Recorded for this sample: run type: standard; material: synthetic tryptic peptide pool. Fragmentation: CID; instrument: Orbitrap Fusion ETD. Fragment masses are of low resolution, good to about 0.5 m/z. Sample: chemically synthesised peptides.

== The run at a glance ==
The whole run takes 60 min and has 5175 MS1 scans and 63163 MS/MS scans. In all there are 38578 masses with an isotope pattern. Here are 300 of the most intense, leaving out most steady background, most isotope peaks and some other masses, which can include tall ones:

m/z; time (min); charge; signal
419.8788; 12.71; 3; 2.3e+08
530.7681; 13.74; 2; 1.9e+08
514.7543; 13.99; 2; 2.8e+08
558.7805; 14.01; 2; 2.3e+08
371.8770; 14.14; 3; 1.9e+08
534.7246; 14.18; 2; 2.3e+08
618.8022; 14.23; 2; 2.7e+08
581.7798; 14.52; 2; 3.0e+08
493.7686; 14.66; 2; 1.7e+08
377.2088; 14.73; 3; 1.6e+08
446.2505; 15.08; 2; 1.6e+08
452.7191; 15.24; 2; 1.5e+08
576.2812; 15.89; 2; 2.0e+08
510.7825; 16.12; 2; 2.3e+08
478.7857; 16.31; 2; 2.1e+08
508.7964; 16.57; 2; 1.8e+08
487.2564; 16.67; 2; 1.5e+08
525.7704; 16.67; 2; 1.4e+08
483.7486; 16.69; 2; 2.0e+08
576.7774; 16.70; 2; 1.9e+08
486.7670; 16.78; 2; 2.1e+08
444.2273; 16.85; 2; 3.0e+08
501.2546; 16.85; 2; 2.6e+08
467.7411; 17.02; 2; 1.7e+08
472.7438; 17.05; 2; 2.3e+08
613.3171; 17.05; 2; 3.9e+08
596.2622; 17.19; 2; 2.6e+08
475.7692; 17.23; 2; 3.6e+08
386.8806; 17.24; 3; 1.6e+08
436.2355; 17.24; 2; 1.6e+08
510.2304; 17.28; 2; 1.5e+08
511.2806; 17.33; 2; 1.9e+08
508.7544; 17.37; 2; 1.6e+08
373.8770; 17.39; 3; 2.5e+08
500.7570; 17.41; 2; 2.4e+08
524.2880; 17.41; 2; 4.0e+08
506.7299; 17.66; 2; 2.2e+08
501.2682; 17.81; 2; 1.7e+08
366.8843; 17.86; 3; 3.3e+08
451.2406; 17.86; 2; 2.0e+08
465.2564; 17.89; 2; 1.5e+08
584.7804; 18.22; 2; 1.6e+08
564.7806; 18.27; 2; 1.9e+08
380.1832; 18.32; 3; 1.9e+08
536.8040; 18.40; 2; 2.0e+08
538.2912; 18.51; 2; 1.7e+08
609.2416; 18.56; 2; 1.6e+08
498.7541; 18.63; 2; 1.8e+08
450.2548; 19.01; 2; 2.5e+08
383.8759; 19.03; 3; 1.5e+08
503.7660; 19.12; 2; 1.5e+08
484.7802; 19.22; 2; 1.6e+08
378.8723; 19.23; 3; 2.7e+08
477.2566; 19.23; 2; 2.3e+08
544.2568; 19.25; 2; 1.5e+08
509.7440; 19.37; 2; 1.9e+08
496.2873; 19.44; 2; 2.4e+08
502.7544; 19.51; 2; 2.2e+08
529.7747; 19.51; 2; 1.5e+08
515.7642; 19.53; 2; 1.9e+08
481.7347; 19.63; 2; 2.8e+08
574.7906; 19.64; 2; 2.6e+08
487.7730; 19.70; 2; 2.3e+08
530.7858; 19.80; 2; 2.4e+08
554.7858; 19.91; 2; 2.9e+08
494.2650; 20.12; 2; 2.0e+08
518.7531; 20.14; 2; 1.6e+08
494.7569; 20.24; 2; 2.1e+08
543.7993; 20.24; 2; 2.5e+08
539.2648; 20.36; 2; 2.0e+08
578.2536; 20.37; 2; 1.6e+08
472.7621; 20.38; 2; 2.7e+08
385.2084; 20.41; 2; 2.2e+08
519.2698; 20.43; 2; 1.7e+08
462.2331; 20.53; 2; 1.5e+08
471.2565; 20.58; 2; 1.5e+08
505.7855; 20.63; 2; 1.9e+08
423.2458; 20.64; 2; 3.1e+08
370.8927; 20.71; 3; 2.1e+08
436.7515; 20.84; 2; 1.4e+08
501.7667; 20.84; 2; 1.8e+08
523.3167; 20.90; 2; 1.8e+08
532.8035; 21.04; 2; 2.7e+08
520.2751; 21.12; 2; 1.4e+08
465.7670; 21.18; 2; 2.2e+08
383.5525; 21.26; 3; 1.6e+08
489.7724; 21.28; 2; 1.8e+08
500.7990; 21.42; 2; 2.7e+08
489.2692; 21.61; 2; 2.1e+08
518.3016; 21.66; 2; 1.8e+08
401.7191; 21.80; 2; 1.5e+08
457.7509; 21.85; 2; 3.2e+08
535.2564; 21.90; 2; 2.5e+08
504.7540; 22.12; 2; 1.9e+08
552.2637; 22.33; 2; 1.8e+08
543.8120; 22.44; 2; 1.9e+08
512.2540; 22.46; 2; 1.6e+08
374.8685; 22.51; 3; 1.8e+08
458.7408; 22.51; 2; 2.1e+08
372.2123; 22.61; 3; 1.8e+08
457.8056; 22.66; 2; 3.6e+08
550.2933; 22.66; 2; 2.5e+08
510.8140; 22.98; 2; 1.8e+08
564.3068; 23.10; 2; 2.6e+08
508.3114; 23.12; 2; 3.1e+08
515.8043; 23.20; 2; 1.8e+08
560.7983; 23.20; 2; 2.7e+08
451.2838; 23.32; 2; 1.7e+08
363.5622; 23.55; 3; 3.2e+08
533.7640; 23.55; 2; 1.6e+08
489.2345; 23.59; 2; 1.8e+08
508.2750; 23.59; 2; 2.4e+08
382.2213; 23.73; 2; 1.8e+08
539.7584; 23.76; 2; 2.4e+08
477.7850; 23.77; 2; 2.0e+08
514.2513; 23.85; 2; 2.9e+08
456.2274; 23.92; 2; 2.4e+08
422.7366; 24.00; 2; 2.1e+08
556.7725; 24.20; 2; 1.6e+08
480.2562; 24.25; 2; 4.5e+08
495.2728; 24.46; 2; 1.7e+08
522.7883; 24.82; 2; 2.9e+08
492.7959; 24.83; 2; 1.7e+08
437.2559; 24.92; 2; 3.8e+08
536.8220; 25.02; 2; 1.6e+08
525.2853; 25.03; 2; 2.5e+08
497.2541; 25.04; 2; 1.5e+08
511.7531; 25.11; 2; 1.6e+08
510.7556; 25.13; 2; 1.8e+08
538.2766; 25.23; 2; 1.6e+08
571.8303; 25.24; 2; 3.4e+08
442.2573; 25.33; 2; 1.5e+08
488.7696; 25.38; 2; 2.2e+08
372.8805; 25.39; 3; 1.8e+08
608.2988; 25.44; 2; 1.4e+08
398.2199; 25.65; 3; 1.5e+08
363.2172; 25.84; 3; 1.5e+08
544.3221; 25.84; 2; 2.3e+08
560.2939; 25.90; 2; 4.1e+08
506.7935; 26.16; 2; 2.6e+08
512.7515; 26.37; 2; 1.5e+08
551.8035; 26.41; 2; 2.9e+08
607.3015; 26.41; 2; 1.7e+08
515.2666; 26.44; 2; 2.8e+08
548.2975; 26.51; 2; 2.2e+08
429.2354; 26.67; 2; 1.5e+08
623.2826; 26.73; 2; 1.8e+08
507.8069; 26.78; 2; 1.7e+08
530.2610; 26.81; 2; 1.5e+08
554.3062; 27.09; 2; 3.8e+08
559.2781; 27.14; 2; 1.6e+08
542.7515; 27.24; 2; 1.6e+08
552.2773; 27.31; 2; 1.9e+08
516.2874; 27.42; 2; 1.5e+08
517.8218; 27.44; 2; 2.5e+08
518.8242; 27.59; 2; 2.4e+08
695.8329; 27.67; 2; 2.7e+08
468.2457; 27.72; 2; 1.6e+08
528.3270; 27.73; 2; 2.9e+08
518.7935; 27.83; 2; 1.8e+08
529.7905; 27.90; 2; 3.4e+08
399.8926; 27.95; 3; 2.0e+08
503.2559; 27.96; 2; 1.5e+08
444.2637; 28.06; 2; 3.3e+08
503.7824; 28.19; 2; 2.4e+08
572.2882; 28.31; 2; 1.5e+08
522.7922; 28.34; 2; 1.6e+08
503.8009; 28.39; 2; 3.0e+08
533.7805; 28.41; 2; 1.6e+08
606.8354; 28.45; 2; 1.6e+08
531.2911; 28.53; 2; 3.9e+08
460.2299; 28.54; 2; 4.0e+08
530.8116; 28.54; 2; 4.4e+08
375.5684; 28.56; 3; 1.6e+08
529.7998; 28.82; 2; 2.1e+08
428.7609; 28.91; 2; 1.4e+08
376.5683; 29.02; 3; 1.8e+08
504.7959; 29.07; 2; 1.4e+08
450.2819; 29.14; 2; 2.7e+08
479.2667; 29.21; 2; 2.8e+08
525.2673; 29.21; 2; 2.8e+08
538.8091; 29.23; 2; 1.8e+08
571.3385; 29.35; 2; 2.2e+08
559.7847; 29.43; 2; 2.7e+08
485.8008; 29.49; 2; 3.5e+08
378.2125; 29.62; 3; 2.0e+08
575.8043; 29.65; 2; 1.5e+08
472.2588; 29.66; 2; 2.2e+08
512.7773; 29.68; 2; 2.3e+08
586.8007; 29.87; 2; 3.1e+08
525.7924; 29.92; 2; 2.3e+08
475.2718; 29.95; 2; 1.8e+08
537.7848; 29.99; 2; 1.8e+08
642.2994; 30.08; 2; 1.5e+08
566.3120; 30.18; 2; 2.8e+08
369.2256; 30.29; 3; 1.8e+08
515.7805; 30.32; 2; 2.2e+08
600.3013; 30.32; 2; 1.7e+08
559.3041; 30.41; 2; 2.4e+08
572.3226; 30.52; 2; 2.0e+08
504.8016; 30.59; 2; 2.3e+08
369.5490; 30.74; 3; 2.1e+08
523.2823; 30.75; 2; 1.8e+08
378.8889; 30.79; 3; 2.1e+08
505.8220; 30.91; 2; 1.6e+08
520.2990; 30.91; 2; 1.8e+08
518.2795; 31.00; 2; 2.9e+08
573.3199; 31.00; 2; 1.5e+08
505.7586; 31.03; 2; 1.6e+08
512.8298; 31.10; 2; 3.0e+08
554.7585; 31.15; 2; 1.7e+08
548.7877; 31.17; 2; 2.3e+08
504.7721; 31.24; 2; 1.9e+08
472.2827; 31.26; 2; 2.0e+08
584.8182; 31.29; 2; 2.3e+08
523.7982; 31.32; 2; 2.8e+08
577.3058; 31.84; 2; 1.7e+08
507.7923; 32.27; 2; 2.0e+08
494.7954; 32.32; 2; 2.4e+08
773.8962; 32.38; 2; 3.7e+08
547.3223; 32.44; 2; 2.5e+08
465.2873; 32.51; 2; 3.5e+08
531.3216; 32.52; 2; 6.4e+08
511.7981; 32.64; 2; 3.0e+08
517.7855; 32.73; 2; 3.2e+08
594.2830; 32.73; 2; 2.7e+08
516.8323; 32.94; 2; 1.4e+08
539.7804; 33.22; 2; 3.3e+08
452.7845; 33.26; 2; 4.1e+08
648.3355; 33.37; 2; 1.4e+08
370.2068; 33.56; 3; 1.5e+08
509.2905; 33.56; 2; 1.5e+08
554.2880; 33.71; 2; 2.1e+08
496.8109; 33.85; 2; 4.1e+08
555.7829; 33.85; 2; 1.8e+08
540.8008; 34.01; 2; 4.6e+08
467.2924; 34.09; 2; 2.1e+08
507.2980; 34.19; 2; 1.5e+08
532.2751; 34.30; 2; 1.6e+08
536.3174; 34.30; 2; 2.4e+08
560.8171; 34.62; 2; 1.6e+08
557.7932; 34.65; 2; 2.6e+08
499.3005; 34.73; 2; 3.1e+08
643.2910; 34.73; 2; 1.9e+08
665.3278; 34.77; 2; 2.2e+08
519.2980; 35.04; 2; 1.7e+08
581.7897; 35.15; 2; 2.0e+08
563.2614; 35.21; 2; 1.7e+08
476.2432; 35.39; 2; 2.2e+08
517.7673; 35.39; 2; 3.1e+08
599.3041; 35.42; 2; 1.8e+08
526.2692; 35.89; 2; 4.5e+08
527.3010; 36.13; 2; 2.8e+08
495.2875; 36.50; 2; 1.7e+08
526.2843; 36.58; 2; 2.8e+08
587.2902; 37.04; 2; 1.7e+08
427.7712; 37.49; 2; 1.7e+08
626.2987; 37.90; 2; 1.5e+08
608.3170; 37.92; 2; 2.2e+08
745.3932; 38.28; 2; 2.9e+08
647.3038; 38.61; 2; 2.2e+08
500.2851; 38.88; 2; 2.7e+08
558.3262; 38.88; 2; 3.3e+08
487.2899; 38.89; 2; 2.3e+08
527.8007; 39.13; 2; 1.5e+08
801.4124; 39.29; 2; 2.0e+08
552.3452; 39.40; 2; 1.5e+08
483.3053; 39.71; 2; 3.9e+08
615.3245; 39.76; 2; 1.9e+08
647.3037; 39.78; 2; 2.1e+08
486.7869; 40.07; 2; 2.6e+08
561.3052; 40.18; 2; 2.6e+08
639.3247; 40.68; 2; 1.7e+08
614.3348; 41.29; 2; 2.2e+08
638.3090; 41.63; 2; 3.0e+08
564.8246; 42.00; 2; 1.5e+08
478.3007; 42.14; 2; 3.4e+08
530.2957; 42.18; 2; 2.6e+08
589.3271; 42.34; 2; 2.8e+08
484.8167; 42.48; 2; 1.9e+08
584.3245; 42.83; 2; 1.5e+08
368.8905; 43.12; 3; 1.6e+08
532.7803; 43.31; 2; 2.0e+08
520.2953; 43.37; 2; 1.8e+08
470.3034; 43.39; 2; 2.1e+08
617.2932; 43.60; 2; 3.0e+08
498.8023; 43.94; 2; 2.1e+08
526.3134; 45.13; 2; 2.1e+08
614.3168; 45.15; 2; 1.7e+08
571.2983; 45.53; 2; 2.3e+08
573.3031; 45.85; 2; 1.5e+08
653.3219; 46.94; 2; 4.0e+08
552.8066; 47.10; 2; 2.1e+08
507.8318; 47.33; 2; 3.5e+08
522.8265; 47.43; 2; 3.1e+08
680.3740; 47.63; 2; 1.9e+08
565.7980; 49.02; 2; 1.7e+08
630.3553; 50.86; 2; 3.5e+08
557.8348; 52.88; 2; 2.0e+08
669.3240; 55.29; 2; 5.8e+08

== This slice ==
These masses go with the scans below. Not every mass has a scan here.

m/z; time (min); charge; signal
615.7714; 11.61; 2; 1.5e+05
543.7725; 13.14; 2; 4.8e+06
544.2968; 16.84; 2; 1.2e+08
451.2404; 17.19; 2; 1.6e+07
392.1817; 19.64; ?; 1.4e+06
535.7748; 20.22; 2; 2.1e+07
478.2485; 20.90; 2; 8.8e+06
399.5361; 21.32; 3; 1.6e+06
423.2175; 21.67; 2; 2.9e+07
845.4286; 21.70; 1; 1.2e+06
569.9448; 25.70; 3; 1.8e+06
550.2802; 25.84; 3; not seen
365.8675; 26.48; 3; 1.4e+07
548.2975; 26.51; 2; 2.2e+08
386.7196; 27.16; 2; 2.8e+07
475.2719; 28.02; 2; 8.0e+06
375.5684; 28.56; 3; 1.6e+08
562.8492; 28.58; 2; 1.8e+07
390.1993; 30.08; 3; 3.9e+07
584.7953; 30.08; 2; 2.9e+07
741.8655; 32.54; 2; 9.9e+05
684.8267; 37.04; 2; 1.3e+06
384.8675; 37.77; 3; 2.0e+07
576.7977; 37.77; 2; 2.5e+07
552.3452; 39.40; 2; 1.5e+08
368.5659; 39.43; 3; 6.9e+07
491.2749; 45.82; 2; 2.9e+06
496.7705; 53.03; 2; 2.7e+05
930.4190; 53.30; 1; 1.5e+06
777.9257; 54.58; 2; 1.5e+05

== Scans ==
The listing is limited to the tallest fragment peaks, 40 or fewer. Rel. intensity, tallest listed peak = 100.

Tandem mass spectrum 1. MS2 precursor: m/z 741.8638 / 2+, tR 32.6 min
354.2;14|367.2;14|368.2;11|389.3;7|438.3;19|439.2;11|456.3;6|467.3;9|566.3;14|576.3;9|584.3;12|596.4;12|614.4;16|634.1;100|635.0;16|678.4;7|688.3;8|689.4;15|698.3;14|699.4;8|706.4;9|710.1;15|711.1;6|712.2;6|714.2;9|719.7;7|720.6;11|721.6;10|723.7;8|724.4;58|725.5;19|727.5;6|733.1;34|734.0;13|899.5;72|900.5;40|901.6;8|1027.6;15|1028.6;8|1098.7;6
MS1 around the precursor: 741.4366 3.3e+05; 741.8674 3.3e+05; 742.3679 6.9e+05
Top hit: ESPAAQPLLEHQY
Confidence in the match: very strong
Also possible: n/a
Fragment matches: 367.2 = b4-H2O, 438.3 = b5-H2O, 456.3 = b5, 566.3 = b6-H2O, 576.3 = y4, 584.3 = b6, 634.1 = y11++, 689.4 = y5, 733.1 = parent-H2O++, 899.5 = y7, 900.5 = y7 M+1, 1027.6 = y8, 1028.6 = y8 M+1, 1098.7 = y9

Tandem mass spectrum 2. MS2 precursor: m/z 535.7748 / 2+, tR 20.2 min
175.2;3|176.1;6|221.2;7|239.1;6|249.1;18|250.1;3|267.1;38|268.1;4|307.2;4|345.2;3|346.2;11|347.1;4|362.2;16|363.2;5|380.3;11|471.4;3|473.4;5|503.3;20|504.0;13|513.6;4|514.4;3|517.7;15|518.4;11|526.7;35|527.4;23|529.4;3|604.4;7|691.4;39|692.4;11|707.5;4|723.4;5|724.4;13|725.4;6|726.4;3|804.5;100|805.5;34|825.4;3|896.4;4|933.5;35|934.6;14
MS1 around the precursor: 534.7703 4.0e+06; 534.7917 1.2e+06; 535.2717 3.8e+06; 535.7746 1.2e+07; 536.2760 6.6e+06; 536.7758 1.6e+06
Top hit: HEISMQVAR
Confidence in the match: very strong
Also possible: n/a
Fragment matches: 175.2 = y1, 239.1 = a2, 249.1 = b2-H2O, 267.1 = b2, 345.2 = y3, 346.2 = y6++, 362.2 = b3-H2O, 380.3 = b3, 473.4 = y4, 526.7 = parent-H2O++, 604.4 = y5, 691.4 = y6, 692.4 = y6 M+1, 726.4 = b6, 804.5 = y7, 805.5 = y7 M+1, 825.4 = b7, 896.4 = b8, 933.5 = y8, 934.6 = y8 M+1

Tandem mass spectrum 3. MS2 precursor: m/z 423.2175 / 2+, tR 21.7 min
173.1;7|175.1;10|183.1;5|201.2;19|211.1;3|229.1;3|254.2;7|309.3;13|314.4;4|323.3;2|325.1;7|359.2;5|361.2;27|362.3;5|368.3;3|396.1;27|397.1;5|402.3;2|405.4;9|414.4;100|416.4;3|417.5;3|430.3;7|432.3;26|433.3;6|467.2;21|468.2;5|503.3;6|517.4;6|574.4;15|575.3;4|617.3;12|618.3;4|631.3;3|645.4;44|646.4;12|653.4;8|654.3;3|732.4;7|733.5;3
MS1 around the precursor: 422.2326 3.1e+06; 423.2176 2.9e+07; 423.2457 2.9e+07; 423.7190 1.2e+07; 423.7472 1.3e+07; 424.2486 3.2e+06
Top hit: EAAAAAWR
Confidence in the match: very strong
Also possible: n/a
Fragment matches: 173.1 = a2, 175.1 = y1, 183.1 = b2-H2O, 201.2 = b2, 254.2 = b3-H2O, 323.3 = y6++, 325.1 = b4-H2O, 361.2 = y2, 362.3 = y2 M+1, 396.1 = b5-H2O, 397.1 = b5-H2O M+1, 414.4 = parent-H2O++, 432.3 = y3, 433.3 = y3 M+1, 467.2 = b6-H2O, 468.2 = b6-H2O M+1, 503.3 = y4, 574.4 = y5, 575.3 = y5 M+1, 645.4 = y6, 646.4 = y6 M+1, 653.4 = b7-H2O, 654.3 = b7-H2O M+1

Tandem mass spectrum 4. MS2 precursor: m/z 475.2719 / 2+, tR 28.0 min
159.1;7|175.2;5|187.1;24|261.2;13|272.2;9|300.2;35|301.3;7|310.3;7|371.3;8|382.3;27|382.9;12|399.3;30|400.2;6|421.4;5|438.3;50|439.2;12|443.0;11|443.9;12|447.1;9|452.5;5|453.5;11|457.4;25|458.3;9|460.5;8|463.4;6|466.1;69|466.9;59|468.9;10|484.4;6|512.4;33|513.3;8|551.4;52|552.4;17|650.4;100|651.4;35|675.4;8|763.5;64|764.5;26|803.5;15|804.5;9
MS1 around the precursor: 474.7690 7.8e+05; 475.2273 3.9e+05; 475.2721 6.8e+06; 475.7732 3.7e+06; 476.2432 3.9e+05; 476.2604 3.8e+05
Top hit: GEIVLYQK
Confidence in the match: very strong
Also possible: n/a
Fragment matches: 159.1 = a2, 187.1 = b2, 272.2 = a3, 300.2 = b3, 371.3 = a4, 382.3 = y6++ or b4-NH3, 399.3 = b4, 400.2 = b4 M+1, 421.4 = y3-NH3, 438.3 = y3, 439.2 = y3 M+1, 447.1 = y7++, 466.1 = parent-H2O++, 484.4 = a5, 512.4 = b5, 513.3 = b5 M+1, 551.4 = y4, 552.4 = y4 M+1, 650.4 = y5, 651.4 = y5 M+1, 675.4 = b6, 763.5 = y6, 764.5 = y6 M+1, 803.5 = b7, 804.5 = b7 M+1

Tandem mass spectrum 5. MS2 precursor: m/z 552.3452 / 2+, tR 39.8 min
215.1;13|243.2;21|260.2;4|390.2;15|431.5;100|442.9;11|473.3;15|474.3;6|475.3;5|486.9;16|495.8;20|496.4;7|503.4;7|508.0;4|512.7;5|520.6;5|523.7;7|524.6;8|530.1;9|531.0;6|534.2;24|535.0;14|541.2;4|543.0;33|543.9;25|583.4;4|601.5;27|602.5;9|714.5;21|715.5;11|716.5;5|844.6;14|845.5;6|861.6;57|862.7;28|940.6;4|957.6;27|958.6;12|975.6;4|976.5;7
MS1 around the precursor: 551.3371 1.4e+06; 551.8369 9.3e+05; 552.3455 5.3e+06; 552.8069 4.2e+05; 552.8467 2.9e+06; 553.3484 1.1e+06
Top hit: LEFLKNVLK
Confidence in the match: very strong
Also possible: n/a
Fragment matches: 215.1 = a2, 243.2 = b2 or y2-NH3, 260.2 = y2, 390.2 = b3, 431.5 = y7++, 473.3 = y4, 474.3 = y4 M+1, 486.9 = y8-H2O++, 495.8 = y8++, 503.4 = b4, 543.0 = parent-H2O++, 583.4 = y5-H2O, 601.5 = y5, 602.5 = y5 M+1, 714.5 = y6, 715.5 = y6 M+1, 844.6 = b7, 845.5 = b7 M+1, 861.6 = y7, 862.7 = y7 M+1, 940.6 = b8-NH3, 957.6 = b8, 958.6 = b8 M+1

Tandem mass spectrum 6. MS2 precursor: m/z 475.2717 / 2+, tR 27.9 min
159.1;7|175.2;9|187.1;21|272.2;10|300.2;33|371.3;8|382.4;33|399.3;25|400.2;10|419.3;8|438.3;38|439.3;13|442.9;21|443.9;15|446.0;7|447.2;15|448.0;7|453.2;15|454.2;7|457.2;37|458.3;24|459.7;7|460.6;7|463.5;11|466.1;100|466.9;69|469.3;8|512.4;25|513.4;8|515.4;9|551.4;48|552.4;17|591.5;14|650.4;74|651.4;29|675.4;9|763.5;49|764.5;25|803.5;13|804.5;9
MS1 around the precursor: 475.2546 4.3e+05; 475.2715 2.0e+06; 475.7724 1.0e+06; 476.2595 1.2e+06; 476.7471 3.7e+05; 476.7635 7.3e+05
The same precursor as scan 4 and at about the same time. Recurring here: that scan's b4, b5, b6, b7, y3, y4, y5 and y6.
Top hit: GEIVLYQK
Confidence in the match: very strong
Also possible: n/a
Fragment matches: 159.1 = a2, 187.1 = b2, 272.2 = a3, 300.2 = b3, 371.3 = a4, 382.4 = y6++, 399.3 = b4, 400.2 = b4 M+1, 438.3 = y3, 439.3 = y3 M+1, 466.1 = parent-H2O++, 512.4 = b5, 513.4 = b5 M+1, 551.4 = y4, 552.4 = y4 M+1, 650.4 = y5, 651.4 = y5 M+1, 675.4 = b6, 763.5 = y6, 764.5 = y6 M+1, 803.5 = b7

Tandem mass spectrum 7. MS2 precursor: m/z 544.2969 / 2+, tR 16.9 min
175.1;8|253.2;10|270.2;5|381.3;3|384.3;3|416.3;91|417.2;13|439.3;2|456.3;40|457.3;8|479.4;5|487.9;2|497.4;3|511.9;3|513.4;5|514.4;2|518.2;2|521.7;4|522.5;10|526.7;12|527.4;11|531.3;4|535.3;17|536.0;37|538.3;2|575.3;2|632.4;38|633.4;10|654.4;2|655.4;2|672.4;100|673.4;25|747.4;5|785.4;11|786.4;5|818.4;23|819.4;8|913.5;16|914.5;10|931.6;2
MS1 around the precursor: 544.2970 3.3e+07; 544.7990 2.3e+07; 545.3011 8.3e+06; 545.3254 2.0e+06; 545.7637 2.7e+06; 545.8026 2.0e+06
Top hit: LRADTDLQR
Confidence in the match: very strong
Also possible: n/a
Fragment matches: 175.1 = y1, 253.2 = b2-NH3, 270.2 = b2, 416.3 = y3, 417.2 = y3 M+1, 439.3 = b4-NH3, 456.3 = b4, 457.3 = b4 M+1, 487.9 = y8++, 513.4 = y4-H2O, 531.3 = y4, 535.3 = parent-H2O++, 632.4 = y5, 633.4 = y5 M+1, 654.4 = b6-H2O, 672.4 = b6, 673.4 = b6 M+1, 747.4 = y6, 785.4 = b7, 786.4 = b7 M+1, 818.4 = y7, 819.4 = y7 M+1, 913.5 = b8, 914.5 = b8 M+1

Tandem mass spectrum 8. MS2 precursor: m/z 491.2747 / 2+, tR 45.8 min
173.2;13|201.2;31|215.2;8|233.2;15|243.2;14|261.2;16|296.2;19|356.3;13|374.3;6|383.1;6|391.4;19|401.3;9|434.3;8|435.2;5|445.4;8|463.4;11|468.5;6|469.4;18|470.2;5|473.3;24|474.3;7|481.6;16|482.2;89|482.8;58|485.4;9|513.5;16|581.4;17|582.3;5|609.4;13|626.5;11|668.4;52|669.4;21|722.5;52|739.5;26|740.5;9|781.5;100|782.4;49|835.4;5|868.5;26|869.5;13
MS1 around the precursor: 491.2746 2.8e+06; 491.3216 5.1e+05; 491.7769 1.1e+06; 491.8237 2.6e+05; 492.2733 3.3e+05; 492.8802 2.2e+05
Top hit: SLLSFWTK
Confidence in the match: very strong
Also possible: n/a
Fragment matches: 173.2 = a2, 201.2 = b2, 296.2 = b3-H2O, 383.1 = b4-H2O, 391.4 = y6++, 401.3 = b4, 434.3 = y3, 482.2 = parent-H2O++, 581.4 = y4, 582.3 = y4 M+1, 668.4 = y5, 669.4 = y5 M+1, 781.5 = y6, 782.4 = y6 M+1, 835.4 = b7

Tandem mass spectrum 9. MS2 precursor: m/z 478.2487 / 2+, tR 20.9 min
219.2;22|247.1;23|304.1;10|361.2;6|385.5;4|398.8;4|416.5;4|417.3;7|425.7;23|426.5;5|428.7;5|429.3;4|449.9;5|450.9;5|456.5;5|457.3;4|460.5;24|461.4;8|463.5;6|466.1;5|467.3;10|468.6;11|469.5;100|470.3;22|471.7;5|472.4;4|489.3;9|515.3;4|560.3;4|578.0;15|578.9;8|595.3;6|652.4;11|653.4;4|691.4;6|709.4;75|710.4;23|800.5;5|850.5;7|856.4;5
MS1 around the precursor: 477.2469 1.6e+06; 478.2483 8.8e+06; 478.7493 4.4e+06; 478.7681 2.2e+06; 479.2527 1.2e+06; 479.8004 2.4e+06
Top hit: VFNKYPTS
Confidence in the match: very strong
Also possible: n/a
Fragment matches: 219.2 = a2, 247.1 = b2, 304.1 = y3, 361.2 = b3, 425.7 = b7++, 467.3 = y4, 469.5 = parent-H2O++, 472.4 = b4-NH3, 489.3 = b4, 595.3 = y5, 652.4 = b5, 653.4 = b5 M+1, 691.4 = y6-H2O, 709.4 = y6, 710.4 = y6 M+1, 850.5 = b7, 856.4 = y7

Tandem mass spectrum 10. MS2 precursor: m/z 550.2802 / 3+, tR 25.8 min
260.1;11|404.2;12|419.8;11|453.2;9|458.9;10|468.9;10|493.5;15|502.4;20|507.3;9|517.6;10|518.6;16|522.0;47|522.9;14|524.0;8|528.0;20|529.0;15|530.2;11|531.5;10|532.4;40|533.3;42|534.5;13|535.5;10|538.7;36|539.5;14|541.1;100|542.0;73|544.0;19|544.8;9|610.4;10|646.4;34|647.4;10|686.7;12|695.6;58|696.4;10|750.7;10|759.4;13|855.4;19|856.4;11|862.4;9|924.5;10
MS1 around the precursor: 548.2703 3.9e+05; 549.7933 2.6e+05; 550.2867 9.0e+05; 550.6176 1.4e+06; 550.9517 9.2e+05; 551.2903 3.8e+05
Top hit: MQLKSAQSELEQTR
Confidence in the match: very strong
Also possible: n/a
Fragment matches: 260.1 = b2, 404.2 = y3, 493.5 = b9-H2O++, 502.4 = b9++, 531.5 = y9++, 533.3 = y4, 646.4 = y5, 647.4 = y5 M+1, 695.6 = y12++, 759.4 = y13++, 862.4 = y7

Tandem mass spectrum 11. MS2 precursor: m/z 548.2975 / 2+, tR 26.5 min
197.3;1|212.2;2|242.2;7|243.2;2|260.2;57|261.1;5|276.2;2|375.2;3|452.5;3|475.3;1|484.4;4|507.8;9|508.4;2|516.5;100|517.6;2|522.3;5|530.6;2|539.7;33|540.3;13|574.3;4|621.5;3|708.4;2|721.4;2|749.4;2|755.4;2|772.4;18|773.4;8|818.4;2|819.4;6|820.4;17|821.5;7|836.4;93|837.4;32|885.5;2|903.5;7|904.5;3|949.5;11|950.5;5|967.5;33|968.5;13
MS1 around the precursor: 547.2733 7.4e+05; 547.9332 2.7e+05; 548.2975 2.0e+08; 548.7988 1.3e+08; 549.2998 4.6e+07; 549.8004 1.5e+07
Top hit: KM[Oxidation]AQVFDLK
Confidence in the match: very strong
Also possible: n/a
Fragment matches: 242.2 = y2-H2O, 260.2 = y2, 276.2 = b2, 375.2 = y3, 475.3 = b4, 484.4 = y8++, 522.3 = y4, 539.7 = parent-H2O++, 574.3 = b5, 621.5 = y5, 721.4 = b6, 749.4 = y6, 818.4 = b7-H2O, 819.4 = b7-NH3, 820.4 = y7, 821.5 = y7 M+1, 836.4 = b7, 837.4 = b7 M+1, 949.5 = b8, 967.5 = y8, 968.5 = y8 M+1

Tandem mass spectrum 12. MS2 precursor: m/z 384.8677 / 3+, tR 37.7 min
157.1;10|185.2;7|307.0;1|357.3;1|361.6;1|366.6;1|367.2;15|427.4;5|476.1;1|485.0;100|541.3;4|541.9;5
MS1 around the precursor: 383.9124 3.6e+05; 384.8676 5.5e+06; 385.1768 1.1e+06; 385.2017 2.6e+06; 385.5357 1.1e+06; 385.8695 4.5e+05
Top hit: ALDMFNWKK
Confidence in the match: very strong
Also possible: n/a
Fragment matches: 157.1 = a2, 185.2 = b2, 427.4 = y6++, 485.0 = y7++, 541.3 = y8++

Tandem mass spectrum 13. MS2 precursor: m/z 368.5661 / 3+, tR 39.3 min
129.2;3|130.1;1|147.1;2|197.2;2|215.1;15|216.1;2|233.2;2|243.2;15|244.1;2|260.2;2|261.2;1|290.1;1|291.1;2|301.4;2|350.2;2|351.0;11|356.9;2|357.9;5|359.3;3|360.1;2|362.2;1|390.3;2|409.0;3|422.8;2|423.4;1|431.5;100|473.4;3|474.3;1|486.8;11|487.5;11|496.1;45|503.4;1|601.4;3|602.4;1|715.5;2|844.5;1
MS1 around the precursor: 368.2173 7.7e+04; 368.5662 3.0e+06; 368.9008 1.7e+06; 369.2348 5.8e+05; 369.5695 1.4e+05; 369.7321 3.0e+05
The same neutral mass as scan 5, in a different charge state. Shared peaks include scan 5's b3, b4, b7, y2, y4, y5, y7++ and y8++.
Top hit: LEFLKNVLK
Confidence in the match: very strong
Also possible: n/a
Fragment matches: 129.2 = y1-H2O, 147.1 = y1, 215.1 = a2, 260.2 = y2, 357.9 = y6++, 359.3 = y3, 390.3 = b3, 431.5 = y7++, 473.4 = y4, 474.3 = y4 M+1, 486.8 = y8-H2O++, 496.1 = y8++, 503.4 = b4, 601.4 = y5, 602.4 = y5 M+1, 844.5 = b7

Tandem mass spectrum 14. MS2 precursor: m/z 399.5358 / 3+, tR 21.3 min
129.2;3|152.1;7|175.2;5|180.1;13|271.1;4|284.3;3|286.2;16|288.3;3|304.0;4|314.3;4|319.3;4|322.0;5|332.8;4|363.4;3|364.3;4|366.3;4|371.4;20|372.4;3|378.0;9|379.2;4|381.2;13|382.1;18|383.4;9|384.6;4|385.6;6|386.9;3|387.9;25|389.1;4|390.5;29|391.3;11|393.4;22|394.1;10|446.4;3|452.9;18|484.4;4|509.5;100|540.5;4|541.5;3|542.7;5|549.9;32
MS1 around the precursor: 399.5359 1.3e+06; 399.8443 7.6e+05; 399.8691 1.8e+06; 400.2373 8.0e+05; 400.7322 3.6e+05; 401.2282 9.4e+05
Top hit: no confident match

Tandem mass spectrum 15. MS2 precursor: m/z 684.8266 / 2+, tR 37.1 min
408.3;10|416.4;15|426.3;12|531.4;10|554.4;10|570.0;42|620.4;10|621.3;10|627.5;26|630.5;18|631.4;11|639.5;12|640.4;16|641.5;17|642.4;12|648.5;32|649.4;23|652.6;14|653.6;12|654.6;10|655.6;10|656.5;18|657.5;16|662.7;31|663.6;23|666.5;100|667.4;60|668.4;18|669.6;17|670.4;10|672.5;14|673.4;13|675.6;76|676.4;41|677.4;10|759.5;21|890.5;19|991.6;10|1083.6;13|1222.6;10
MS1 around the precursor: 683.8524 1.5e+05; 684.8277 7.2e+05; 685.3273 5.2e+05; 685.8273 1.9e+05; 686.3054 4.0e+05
Top hit: DDFTMEVDRLK
Confidence in the match: very strong
Also possible: n/a
Fragment matches: 416.4 = y3, 531.4 = y4, 570.0 = y9++, 627.5 = y10++, 630.5 = y5, 675.6 = parent-H2O++, 759.5 = y6, 890.5 = y7, 991.6 = y8, 1222.6 = b10

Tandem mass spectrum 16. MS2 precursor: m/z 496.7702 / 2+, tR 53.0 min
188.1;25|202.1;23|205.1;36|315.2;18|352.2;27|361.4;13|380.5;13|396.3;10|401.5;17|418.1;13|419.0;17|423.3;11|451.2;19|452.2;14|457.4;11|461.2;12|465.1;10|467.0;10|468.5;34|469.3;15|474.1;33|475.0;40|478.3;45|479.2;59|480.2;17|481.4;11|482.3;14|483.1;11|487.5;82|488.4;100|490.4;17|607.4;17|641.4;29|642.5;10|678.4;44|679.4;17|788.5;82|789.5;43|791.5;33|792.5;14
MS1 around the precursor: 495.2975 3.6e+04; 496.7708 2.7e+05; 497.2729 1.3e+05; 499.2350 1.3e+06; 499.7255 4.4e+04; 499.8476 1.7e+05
Top hit: SNLARVFW
Confidence in the match: very strong
Also possible: n/a
Fragment matches: 188.1 = y1-NH3, 202.1 = b2, 205.1 = y1, 315.2 = b3, 352.2 = y2, 396.3 = y6++, 451.2 = y3, 487.5 = parent-H2O++, 607.4 = y4, 641.4 = b6, 642.5 = b6 M+1, 678.4 = y5, 679.4 = y5 M+1, 788.5 = b7, 789.5 = b7 M+1, 791.5 = y6, 792.5 = y6 M+1

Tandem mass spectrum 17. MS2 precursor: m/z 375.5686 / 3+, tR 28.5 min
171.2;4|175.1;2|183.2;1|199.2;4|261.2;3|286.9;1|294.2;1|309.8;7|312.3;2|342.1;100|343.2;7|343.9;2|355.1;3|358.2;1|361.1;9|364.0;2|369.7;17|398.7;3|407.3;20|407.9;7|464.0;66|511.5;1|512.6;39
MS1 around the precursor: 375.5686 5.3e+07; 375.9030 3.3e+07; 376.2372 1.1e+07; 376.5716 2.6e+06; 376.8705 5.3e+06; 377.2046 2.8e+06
Top hit: TPIQLQLRR
Confidence in the match: very strong
Also possible: n/a
Fragment matches: 171.2 = a2, 199.2 = b2, 309.8 = y7+++, 342.1 = y8+++, 369.7 = parent-H2O+++, 407.3 = y6++, 464.0 = y7++, 512.6 = y8++

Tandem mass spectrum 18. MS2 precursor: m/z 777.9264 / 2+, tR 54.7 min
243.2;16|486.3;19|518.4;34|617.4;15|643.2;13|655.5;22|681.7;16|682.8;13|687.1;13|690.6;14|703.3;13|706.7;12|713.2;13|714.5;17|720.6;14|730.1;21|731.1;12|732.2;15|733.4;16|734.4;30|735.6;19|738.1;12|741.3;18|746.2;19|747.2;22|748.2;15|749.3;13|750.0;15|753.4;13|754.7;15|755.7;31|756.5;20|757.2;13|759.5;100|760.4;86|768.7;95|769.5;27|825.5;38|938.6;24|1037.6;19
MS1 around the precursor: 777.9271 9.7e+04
Top hit: [Gln->pyro-Glu]-QSASFILGLHPFVR
Confidence in the match: very strong
Also possible: n/a
Fragment matches: 486.3 = b5-H2O, 518.4 = y4, 617.4 = b6, 655.5 = y5, 768.7 = parent-H2O++, 825.5 = y7, 938.6 = y8, 1037.6 = b10

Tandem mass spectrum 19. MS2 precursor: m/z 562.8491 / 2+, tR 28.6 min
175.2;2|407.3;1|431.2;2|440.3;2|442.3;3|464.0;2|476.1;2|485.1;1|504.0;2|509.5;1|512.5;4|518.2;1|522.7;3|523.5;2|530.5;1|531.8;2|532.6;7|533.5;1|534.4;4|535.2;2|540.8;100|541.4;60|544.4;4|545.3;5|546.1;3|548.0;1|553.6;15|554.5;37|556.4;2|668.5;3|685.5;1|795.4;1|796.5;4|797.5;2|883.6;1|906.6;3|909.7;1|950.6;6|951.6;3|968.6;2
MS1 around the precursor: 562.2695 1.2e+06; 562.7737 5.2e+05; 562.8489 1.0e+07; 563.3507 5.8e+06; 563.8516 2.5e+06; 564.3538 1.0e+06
Top hit: TPIQLQLRR
Confidence in the match: very strong
Also possible: n/a
Fragment matches: 175.2 = y1, 512.5 = y8++, 668.5 = y5-NH3, 796.5 = y6-NH3, 797.5 = y6-NH3 M+1, 950.6 = b8, 951.6 = b8 M+1

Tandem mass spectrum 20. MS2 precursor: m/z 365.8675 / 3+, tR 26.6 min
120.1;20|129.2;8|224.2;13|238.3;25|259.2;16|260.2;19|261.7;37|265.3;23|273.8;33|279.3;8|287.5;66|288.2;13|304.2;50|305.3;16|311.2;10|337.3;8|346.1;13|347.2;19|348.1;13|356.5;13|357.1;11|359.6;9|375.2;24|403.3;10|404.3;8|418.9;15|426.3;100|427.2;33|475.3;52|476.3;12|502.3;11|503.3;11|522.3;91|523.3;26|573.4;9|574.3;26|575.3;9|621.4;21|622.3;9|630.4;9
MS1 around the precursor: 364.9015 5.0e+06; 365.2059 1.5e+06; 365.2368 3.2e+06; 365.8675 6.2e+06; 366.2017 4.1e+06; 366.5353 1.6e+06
The same neutral mass as scan 11, in a different charge state and at about the same time. The peaks in common include scan 11's b5, y2, y3, y4 and y5.
Top hit: KM[Oxidation]AQVFDLK
Confidence in the match: very strong
Also possible: n/a
Fragment matches: 120.1 = immonium F, 238.3 = b4++, 260.2 = y2, 261.7 = y4++, 287.5 = b5++, 311.2 = y5++, 347.2 = b3, 375.2 = y3, 418.9 = b7++, 475.3 = b4 or b8++, 522.3 = y4, 523.3 = y4 M+1, 574.3 = b5, 575.3 = b5 M+1, 621.4 = y5, 622.3 = y5 M+1

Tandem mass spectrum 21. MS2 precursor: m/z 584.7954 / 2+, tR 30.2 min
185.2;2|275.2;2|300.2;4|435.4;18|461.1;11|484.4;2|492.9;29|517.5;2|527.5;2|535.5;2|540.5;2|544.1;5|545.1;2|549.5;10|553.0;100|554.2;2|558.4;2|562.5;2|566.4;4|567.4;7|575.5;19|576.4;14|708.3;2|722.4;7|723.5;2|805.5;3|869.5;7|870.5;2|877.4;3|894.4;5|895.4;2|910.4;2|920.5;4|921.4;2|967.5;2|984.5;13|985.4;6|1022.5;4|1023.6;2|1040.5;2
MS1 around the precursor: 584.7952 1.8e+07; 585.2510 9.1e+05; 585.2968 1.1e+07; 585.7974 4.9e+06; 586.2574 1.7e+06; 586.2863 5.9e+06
Against scan 12, the neutral mass is about 15.99 Da heavier. Shared peaks include that scan's b2. Moved by the same mass, divided by the ion's charge: scan 12's y6++ to 435.4, y7++ to 492.9, y8++ to 549.5.
Top hit: ALDM[Oxidation]FNWKK
Confidence in the match: very strong
Also possible: n/a
Fragment matches: 185.2 = b2, 275.2 = y2, 300.2 = b3, 435.4 = y6++, 492.9 = y7++, 549.5 = y8++, 558.4 = y4-NH3, 566.4 = a5, 708.3 = b6, 722.4 = y5, 723.5 = y5 M+1, 869.5 = y6, 870.5 = y6 M+1, 877.4 = b7-NH3, 894.4 = b7, 895.4 = b7 M+1, 967.5 = y7-NH3, 984.5 = y7, 985.4 = y7 M+1, 1022.5 = b8, 1023.6 = b8 M+1

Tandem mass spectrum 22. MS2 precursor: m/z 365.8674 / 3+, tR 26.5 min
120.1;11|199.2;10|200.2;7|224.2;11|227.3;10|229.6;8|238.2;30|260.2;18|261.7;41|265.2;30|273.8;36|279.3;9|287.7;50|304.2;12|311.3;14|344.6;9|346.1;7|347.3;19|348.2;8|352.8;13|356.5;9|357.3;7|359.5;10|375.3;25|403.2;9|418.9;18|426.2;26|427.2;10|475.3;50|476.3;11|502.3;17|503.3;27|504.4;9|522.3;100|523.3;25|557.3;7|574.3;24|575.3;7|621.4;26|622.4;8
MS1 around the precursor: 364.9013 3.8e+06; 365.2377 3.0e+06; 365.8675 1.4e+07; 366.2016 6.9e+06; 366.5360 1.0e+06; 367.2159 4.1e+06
Same neutral mass as scan 11, in a different charge state and at about the same time. Recurring here: scan 11's b5, y2, y3, y4 and y5.
Top hit: KM[Oxidation]AQVFDLK
Confidence in the match: very strong
Also possible: n/a
Fragment matches: 120.1 = immonium F, 238.2 = b4++, 260.2 = y2, 261.7 = y4++, 287.7 = b5++, 311.3 = y5++, 347.3 = b3, 375.3 = y3, 418.9 = b7++, 475.3 = b4 or b8++, 522.3 = y4, 523.3 = y4 M+1, 557.3 = b5-NH3, 574.3 = b5, 575.3 = b5 M+1, 621.4 = y5, 622.4 = y5 M+1

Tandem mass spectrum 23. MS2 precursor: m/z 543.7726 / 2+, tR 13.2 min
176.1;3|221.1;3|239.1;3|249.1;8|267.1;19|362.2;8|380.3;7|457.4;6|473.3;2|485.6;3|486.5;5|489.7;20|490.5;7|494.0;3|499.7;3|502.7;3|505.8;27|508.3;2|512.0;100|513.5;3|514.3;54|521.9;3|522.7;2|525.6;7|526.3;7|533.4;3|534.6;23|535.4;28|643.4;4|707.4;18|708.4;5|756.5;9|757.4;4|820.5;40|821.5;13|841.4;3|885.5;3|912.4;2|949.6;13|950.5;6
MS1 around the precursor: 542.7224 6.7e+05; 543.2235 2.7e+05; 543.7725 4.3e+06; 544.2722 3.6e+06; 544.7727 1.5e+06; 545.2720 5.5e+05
Against scan 2, this peptide measures about 16.00 Da heavier. Shared peaks include that scan's b2, b3 and y4. Shifted by that mass: scan 2's b7 to 841.4, b8 to 912.4, y6 to 707.4, y7 to 820.5, y8 to 949.6.
Top hit: HEISM[Oxidation]QVAR
Confidence in the match: very strong
Also possible: n/a
Fragment matches: 239.1 = a2, 249.1 = b2-H2O, 267.1 = b2, 362.2 = b3-H2O, 380.3 = b3, 473.3 = y4, 534.6 = parent-H2O++, 707.4 = y6, 708.4 = y6 M+1, 820.5 = y7, 821.5 = y7 M+1, 841.4 = b7, 912.4 = b8, 949.6 = y8, 950.5 = y8 M+1

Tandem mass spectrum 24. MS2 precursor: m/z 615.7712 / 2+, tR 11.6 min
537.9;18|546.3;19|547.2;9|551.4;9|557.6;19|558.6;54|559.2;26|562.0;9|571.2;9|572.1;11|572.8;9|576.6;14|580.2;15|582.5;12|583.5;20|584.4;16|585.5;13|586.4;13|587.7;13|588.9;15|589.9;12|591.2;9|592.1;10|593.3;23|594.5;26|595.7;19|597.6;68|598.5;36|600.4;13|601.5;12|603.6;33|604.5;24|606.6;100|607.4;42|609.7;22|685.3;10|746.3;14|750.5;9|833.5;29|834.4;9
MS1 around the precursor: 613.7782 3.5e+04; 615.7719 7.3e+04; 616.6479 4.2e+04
Top hit: GGPGESEAGAGGER
Confidence in the match: strong
Also possible: n/a
Fragment matches: 546.3 = y6, 547.2 = y6 M+1, 606.6 = parent-H2O++, 685.3 = b8, 746.3 = y8, 833.5 = y9, 834.4 = y9 M+1

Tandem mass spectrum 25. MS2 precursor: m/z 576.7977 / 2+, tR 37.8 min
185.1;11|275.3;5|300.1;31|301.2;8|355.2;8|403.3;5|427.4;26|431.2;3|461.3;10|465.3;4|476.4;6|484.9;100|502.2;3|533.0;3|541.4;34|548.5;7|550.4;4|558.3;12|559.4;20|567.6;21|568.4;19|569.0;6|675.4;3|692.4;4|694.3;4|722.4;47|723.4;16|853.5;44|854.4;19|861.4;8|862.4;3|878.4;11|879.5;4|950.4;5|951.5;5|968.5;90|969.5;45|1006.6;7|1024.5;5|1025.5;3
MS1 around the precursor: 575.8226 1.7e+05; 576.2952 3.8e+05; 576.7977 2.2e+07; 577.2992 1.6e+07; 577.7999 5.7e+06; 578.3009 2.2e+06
The same neutral mass as scan 12, in a different charge state and at about the same time. Shared peaks include that scan's b2, y6++, y7++ and y8++.
Top hit: ALDMFNWKK
Confidence in the match: very strong
Also possible: n/a
Fragment matches: 185.1 = b2, 275.3 = y2, 300.1 = b3, 403.3 = a4, 427.4 = y6++, 431.2 = b4, 461.3 = y3, 484.9 = y7++, 541.4 = y8++, 550.4 = a5, 558.3 = y4-NH3, 567.6 = parent-H2O++, 675.4 = b6-NH3, 692.4 = b6, 722.4 = y5, 723.4 = y5 M+1, 853.5 = y6, 854.4 = y6 M+1, 861.4 = b7-NH3, 862.4 = b7-NH3 M+1, 878.4 = b7, 879.5 = b7 M+1, 950.4 = y7-H2O, 951.5 = y7-NH3, 968.5 = y7, 969.5 = y7 M+1, 1006.6 = b8

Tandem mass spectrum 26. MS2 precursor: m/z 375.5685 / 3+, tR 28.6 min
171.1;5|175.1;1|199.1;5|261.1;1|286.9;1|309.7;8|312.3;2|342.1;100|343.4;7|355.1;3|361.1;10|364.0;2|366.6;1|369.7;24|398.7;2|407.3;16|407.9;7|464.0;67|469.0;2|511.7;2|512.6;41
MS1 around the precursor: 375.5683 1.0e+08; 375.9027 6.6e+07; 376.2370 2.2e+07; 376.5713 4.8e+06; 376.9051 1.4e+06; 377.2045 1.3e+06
The same precursor as scan 17 and at about the same time. The peaks in common include that scan's b2, y6++, y7++, y7+++, y8++ and y8+++.
Top hit: TPIQLQLRR
Confidence in the match: very strong
Also possible: n/a
Fragment matches: 171.1 = a2, 199.1 = b2, 309.7 = y7+++, 342.1 = y8+++, 343.4 = y5++, 369.7 = parent-H2O+++, 407.3 = y6++, 464.0 = y7++, 512.6 = y8++

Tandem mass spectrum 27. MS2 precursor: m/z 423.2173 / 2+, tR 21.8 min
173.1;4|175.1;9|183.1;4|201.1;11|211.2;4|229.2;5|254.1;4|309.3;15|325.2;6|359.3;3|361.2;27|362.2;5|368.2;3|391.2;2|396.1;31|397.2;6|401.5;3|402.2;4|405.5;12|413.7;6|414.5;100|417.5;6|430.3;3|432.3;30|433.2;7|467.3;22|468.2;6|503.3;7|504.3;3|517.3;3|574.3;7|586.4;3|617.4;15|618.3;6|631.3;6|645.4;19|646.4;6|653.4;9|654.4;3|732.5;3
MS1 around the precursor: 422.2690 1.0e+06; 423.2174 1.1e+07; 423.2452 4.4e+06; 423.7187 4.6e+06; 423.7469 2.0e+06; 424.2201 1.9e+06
The same precursor as scan 3 and at about the same time. Recurring here: scan 3's b2, y1, y2, y3, y4, y5 and y6.
Top hit: EAAAAAWR
Confidence in the match: very strong
Also possible: n/a
Fragment matches: 173.1 = a2, 175.1 = y1, 183.1 = b2-H2O, 201.1 = b2, 254.1 = b3-H2O, 325.2 = b4-H2O, 361.2 = y2, 362.2 = y2 M+1, 396.1 = b5-H2O, 397.2 = b5-H2O M+1, 414.5 = parent-H2O++, 432.3 = y3, 433.2 = y3 M+1, 467.3 = b6-H2O, 468.2 = b6-H2O M+1, 503.3 = y4, 504.3 = y4 M+1, 574.3 = y5, 645.4 = y6, 646.4 = y6 M+1, 653.4 = b7-H2O, 654.4 = b7-H2O M+1

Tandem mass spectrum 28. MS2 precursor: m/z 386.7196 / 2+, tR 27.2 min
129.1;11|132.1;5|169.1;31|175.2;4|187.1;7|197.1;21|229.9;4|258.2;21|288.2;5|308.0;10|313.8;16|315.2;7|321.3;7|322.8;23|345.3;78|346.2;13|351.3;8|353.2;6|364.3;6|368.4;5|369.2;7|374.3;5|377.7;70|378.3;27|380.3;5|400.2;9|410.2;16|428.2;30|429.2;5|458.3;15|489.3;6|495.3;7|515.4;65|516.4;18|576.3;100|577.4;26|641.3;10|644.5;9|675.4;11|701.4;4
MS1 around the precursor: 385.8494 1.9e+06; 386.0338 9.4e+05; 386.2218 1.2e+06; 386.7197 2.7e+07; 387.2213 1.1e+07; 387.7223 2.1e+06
Top hit: AGEGLGRL
Confidence in the match: very strong
Also possible: n/a
Fragment matches: 129.1 = b2, 132.1 = y1, 229.9 = y4++, 258.2 = b3, 288.2 = y2, 313.8 = y6-H2O++, 315.2 = b4, 322.8 = y6++, 345.3 = y3, 351.3 = y7++, 377.7 = parent-H2O++, 400.2 = a5, 410.2 = b5-H2O, 428.2 = b5, 429.2 = b5 M+1, 458.3 = y4, 515.4 = y5, 516.4 = y5 M+1, 641.3 = b7, 644.5 = y6, 701.4 = y7

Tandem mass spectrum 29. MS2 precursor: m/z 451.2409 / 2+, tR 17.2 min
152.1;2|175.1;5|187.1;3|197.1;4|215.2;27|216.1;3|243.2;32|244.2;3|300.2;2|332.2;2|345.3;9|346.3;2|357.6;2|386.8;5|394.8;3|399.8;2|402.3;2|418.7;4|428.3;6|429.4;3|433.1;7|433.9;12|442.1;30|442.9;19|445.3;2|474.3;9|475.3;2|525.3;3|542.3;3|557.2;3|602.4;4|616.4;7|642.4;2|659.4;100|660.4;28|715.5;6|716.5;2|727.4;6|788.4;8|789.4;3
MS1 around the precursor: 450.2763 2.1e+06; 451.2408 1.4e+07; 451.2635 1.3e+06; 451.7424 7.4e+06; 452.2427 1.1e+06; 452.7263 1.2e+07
Top hit: LEGQEGLR
Confidence in the match: very strong
Also possible: n/a
Fragment matches: 175.1 = y1, 215.2 = a2, 243.2 = b2, 300.2 = b3, 345.3 = y3, 394.8 = y7++, 428.3 = b4, 442.1 = parent-H2O++, 474.3 = y4, 475.3 = y4 M+1, 557.2 = b5, 602.4 = y5, 642.4 = y6-NH3, 659.4 = y6, 660.4 = y6 M+1, 727.4 = b7, 788.4 = y7, 789.4 = y7 M+1

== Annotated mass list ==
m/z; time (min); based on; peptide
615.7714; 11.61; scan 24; GGPGESEAGAGGER
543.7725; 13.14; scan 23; HEISM[Oxidation]QVAR
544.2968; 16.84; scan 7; LRADTDLQR
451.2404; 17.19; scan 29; LEGQEGLR
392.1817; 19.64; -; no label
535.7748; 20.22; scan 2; HEISMQVAR
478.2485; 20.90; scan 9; VFNKYPTS
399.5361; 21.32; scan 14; no label
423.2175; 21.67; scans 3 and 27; EAAAAAWR
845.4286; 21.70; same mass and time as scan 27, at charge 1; EAAAAAWR
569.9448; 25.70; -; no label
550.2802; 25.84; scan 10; MQLKSAQSELEQTR
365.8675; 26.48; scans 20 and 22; KM[Oxidation]AQVFDLK
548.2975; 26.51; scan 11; KM[Oxidation]AQVFDLK
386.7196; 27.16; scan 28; AGEGLGRL
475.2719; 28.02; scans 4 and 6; GEIVLYQK
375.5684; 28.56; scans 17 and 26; TPIQLQLRR
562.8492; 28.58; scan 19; TPIQLQLRR
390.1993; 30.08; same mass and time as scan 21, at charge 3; ALDM[Oxidation]FNWKK
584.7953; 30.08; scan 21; ALDM[Oxidation]FNWKK
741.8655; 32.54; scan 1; ESPAAQPLLEHQY
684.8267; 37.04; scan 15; DDFTMEVDRLK
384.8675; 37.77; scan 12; ALDMFNWKK
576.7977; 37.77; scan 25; ALDMFNWKK
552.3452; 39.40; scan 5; LEFLKNVLK
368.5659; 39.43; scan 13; LEFLKNVLK
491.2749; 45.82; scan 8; SLLSFWTK
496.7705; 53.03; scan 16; SNLARVFW
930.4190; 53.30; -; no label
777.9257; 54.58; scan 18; [Gln->pyro-Glu]-QSASFILGLHPFVR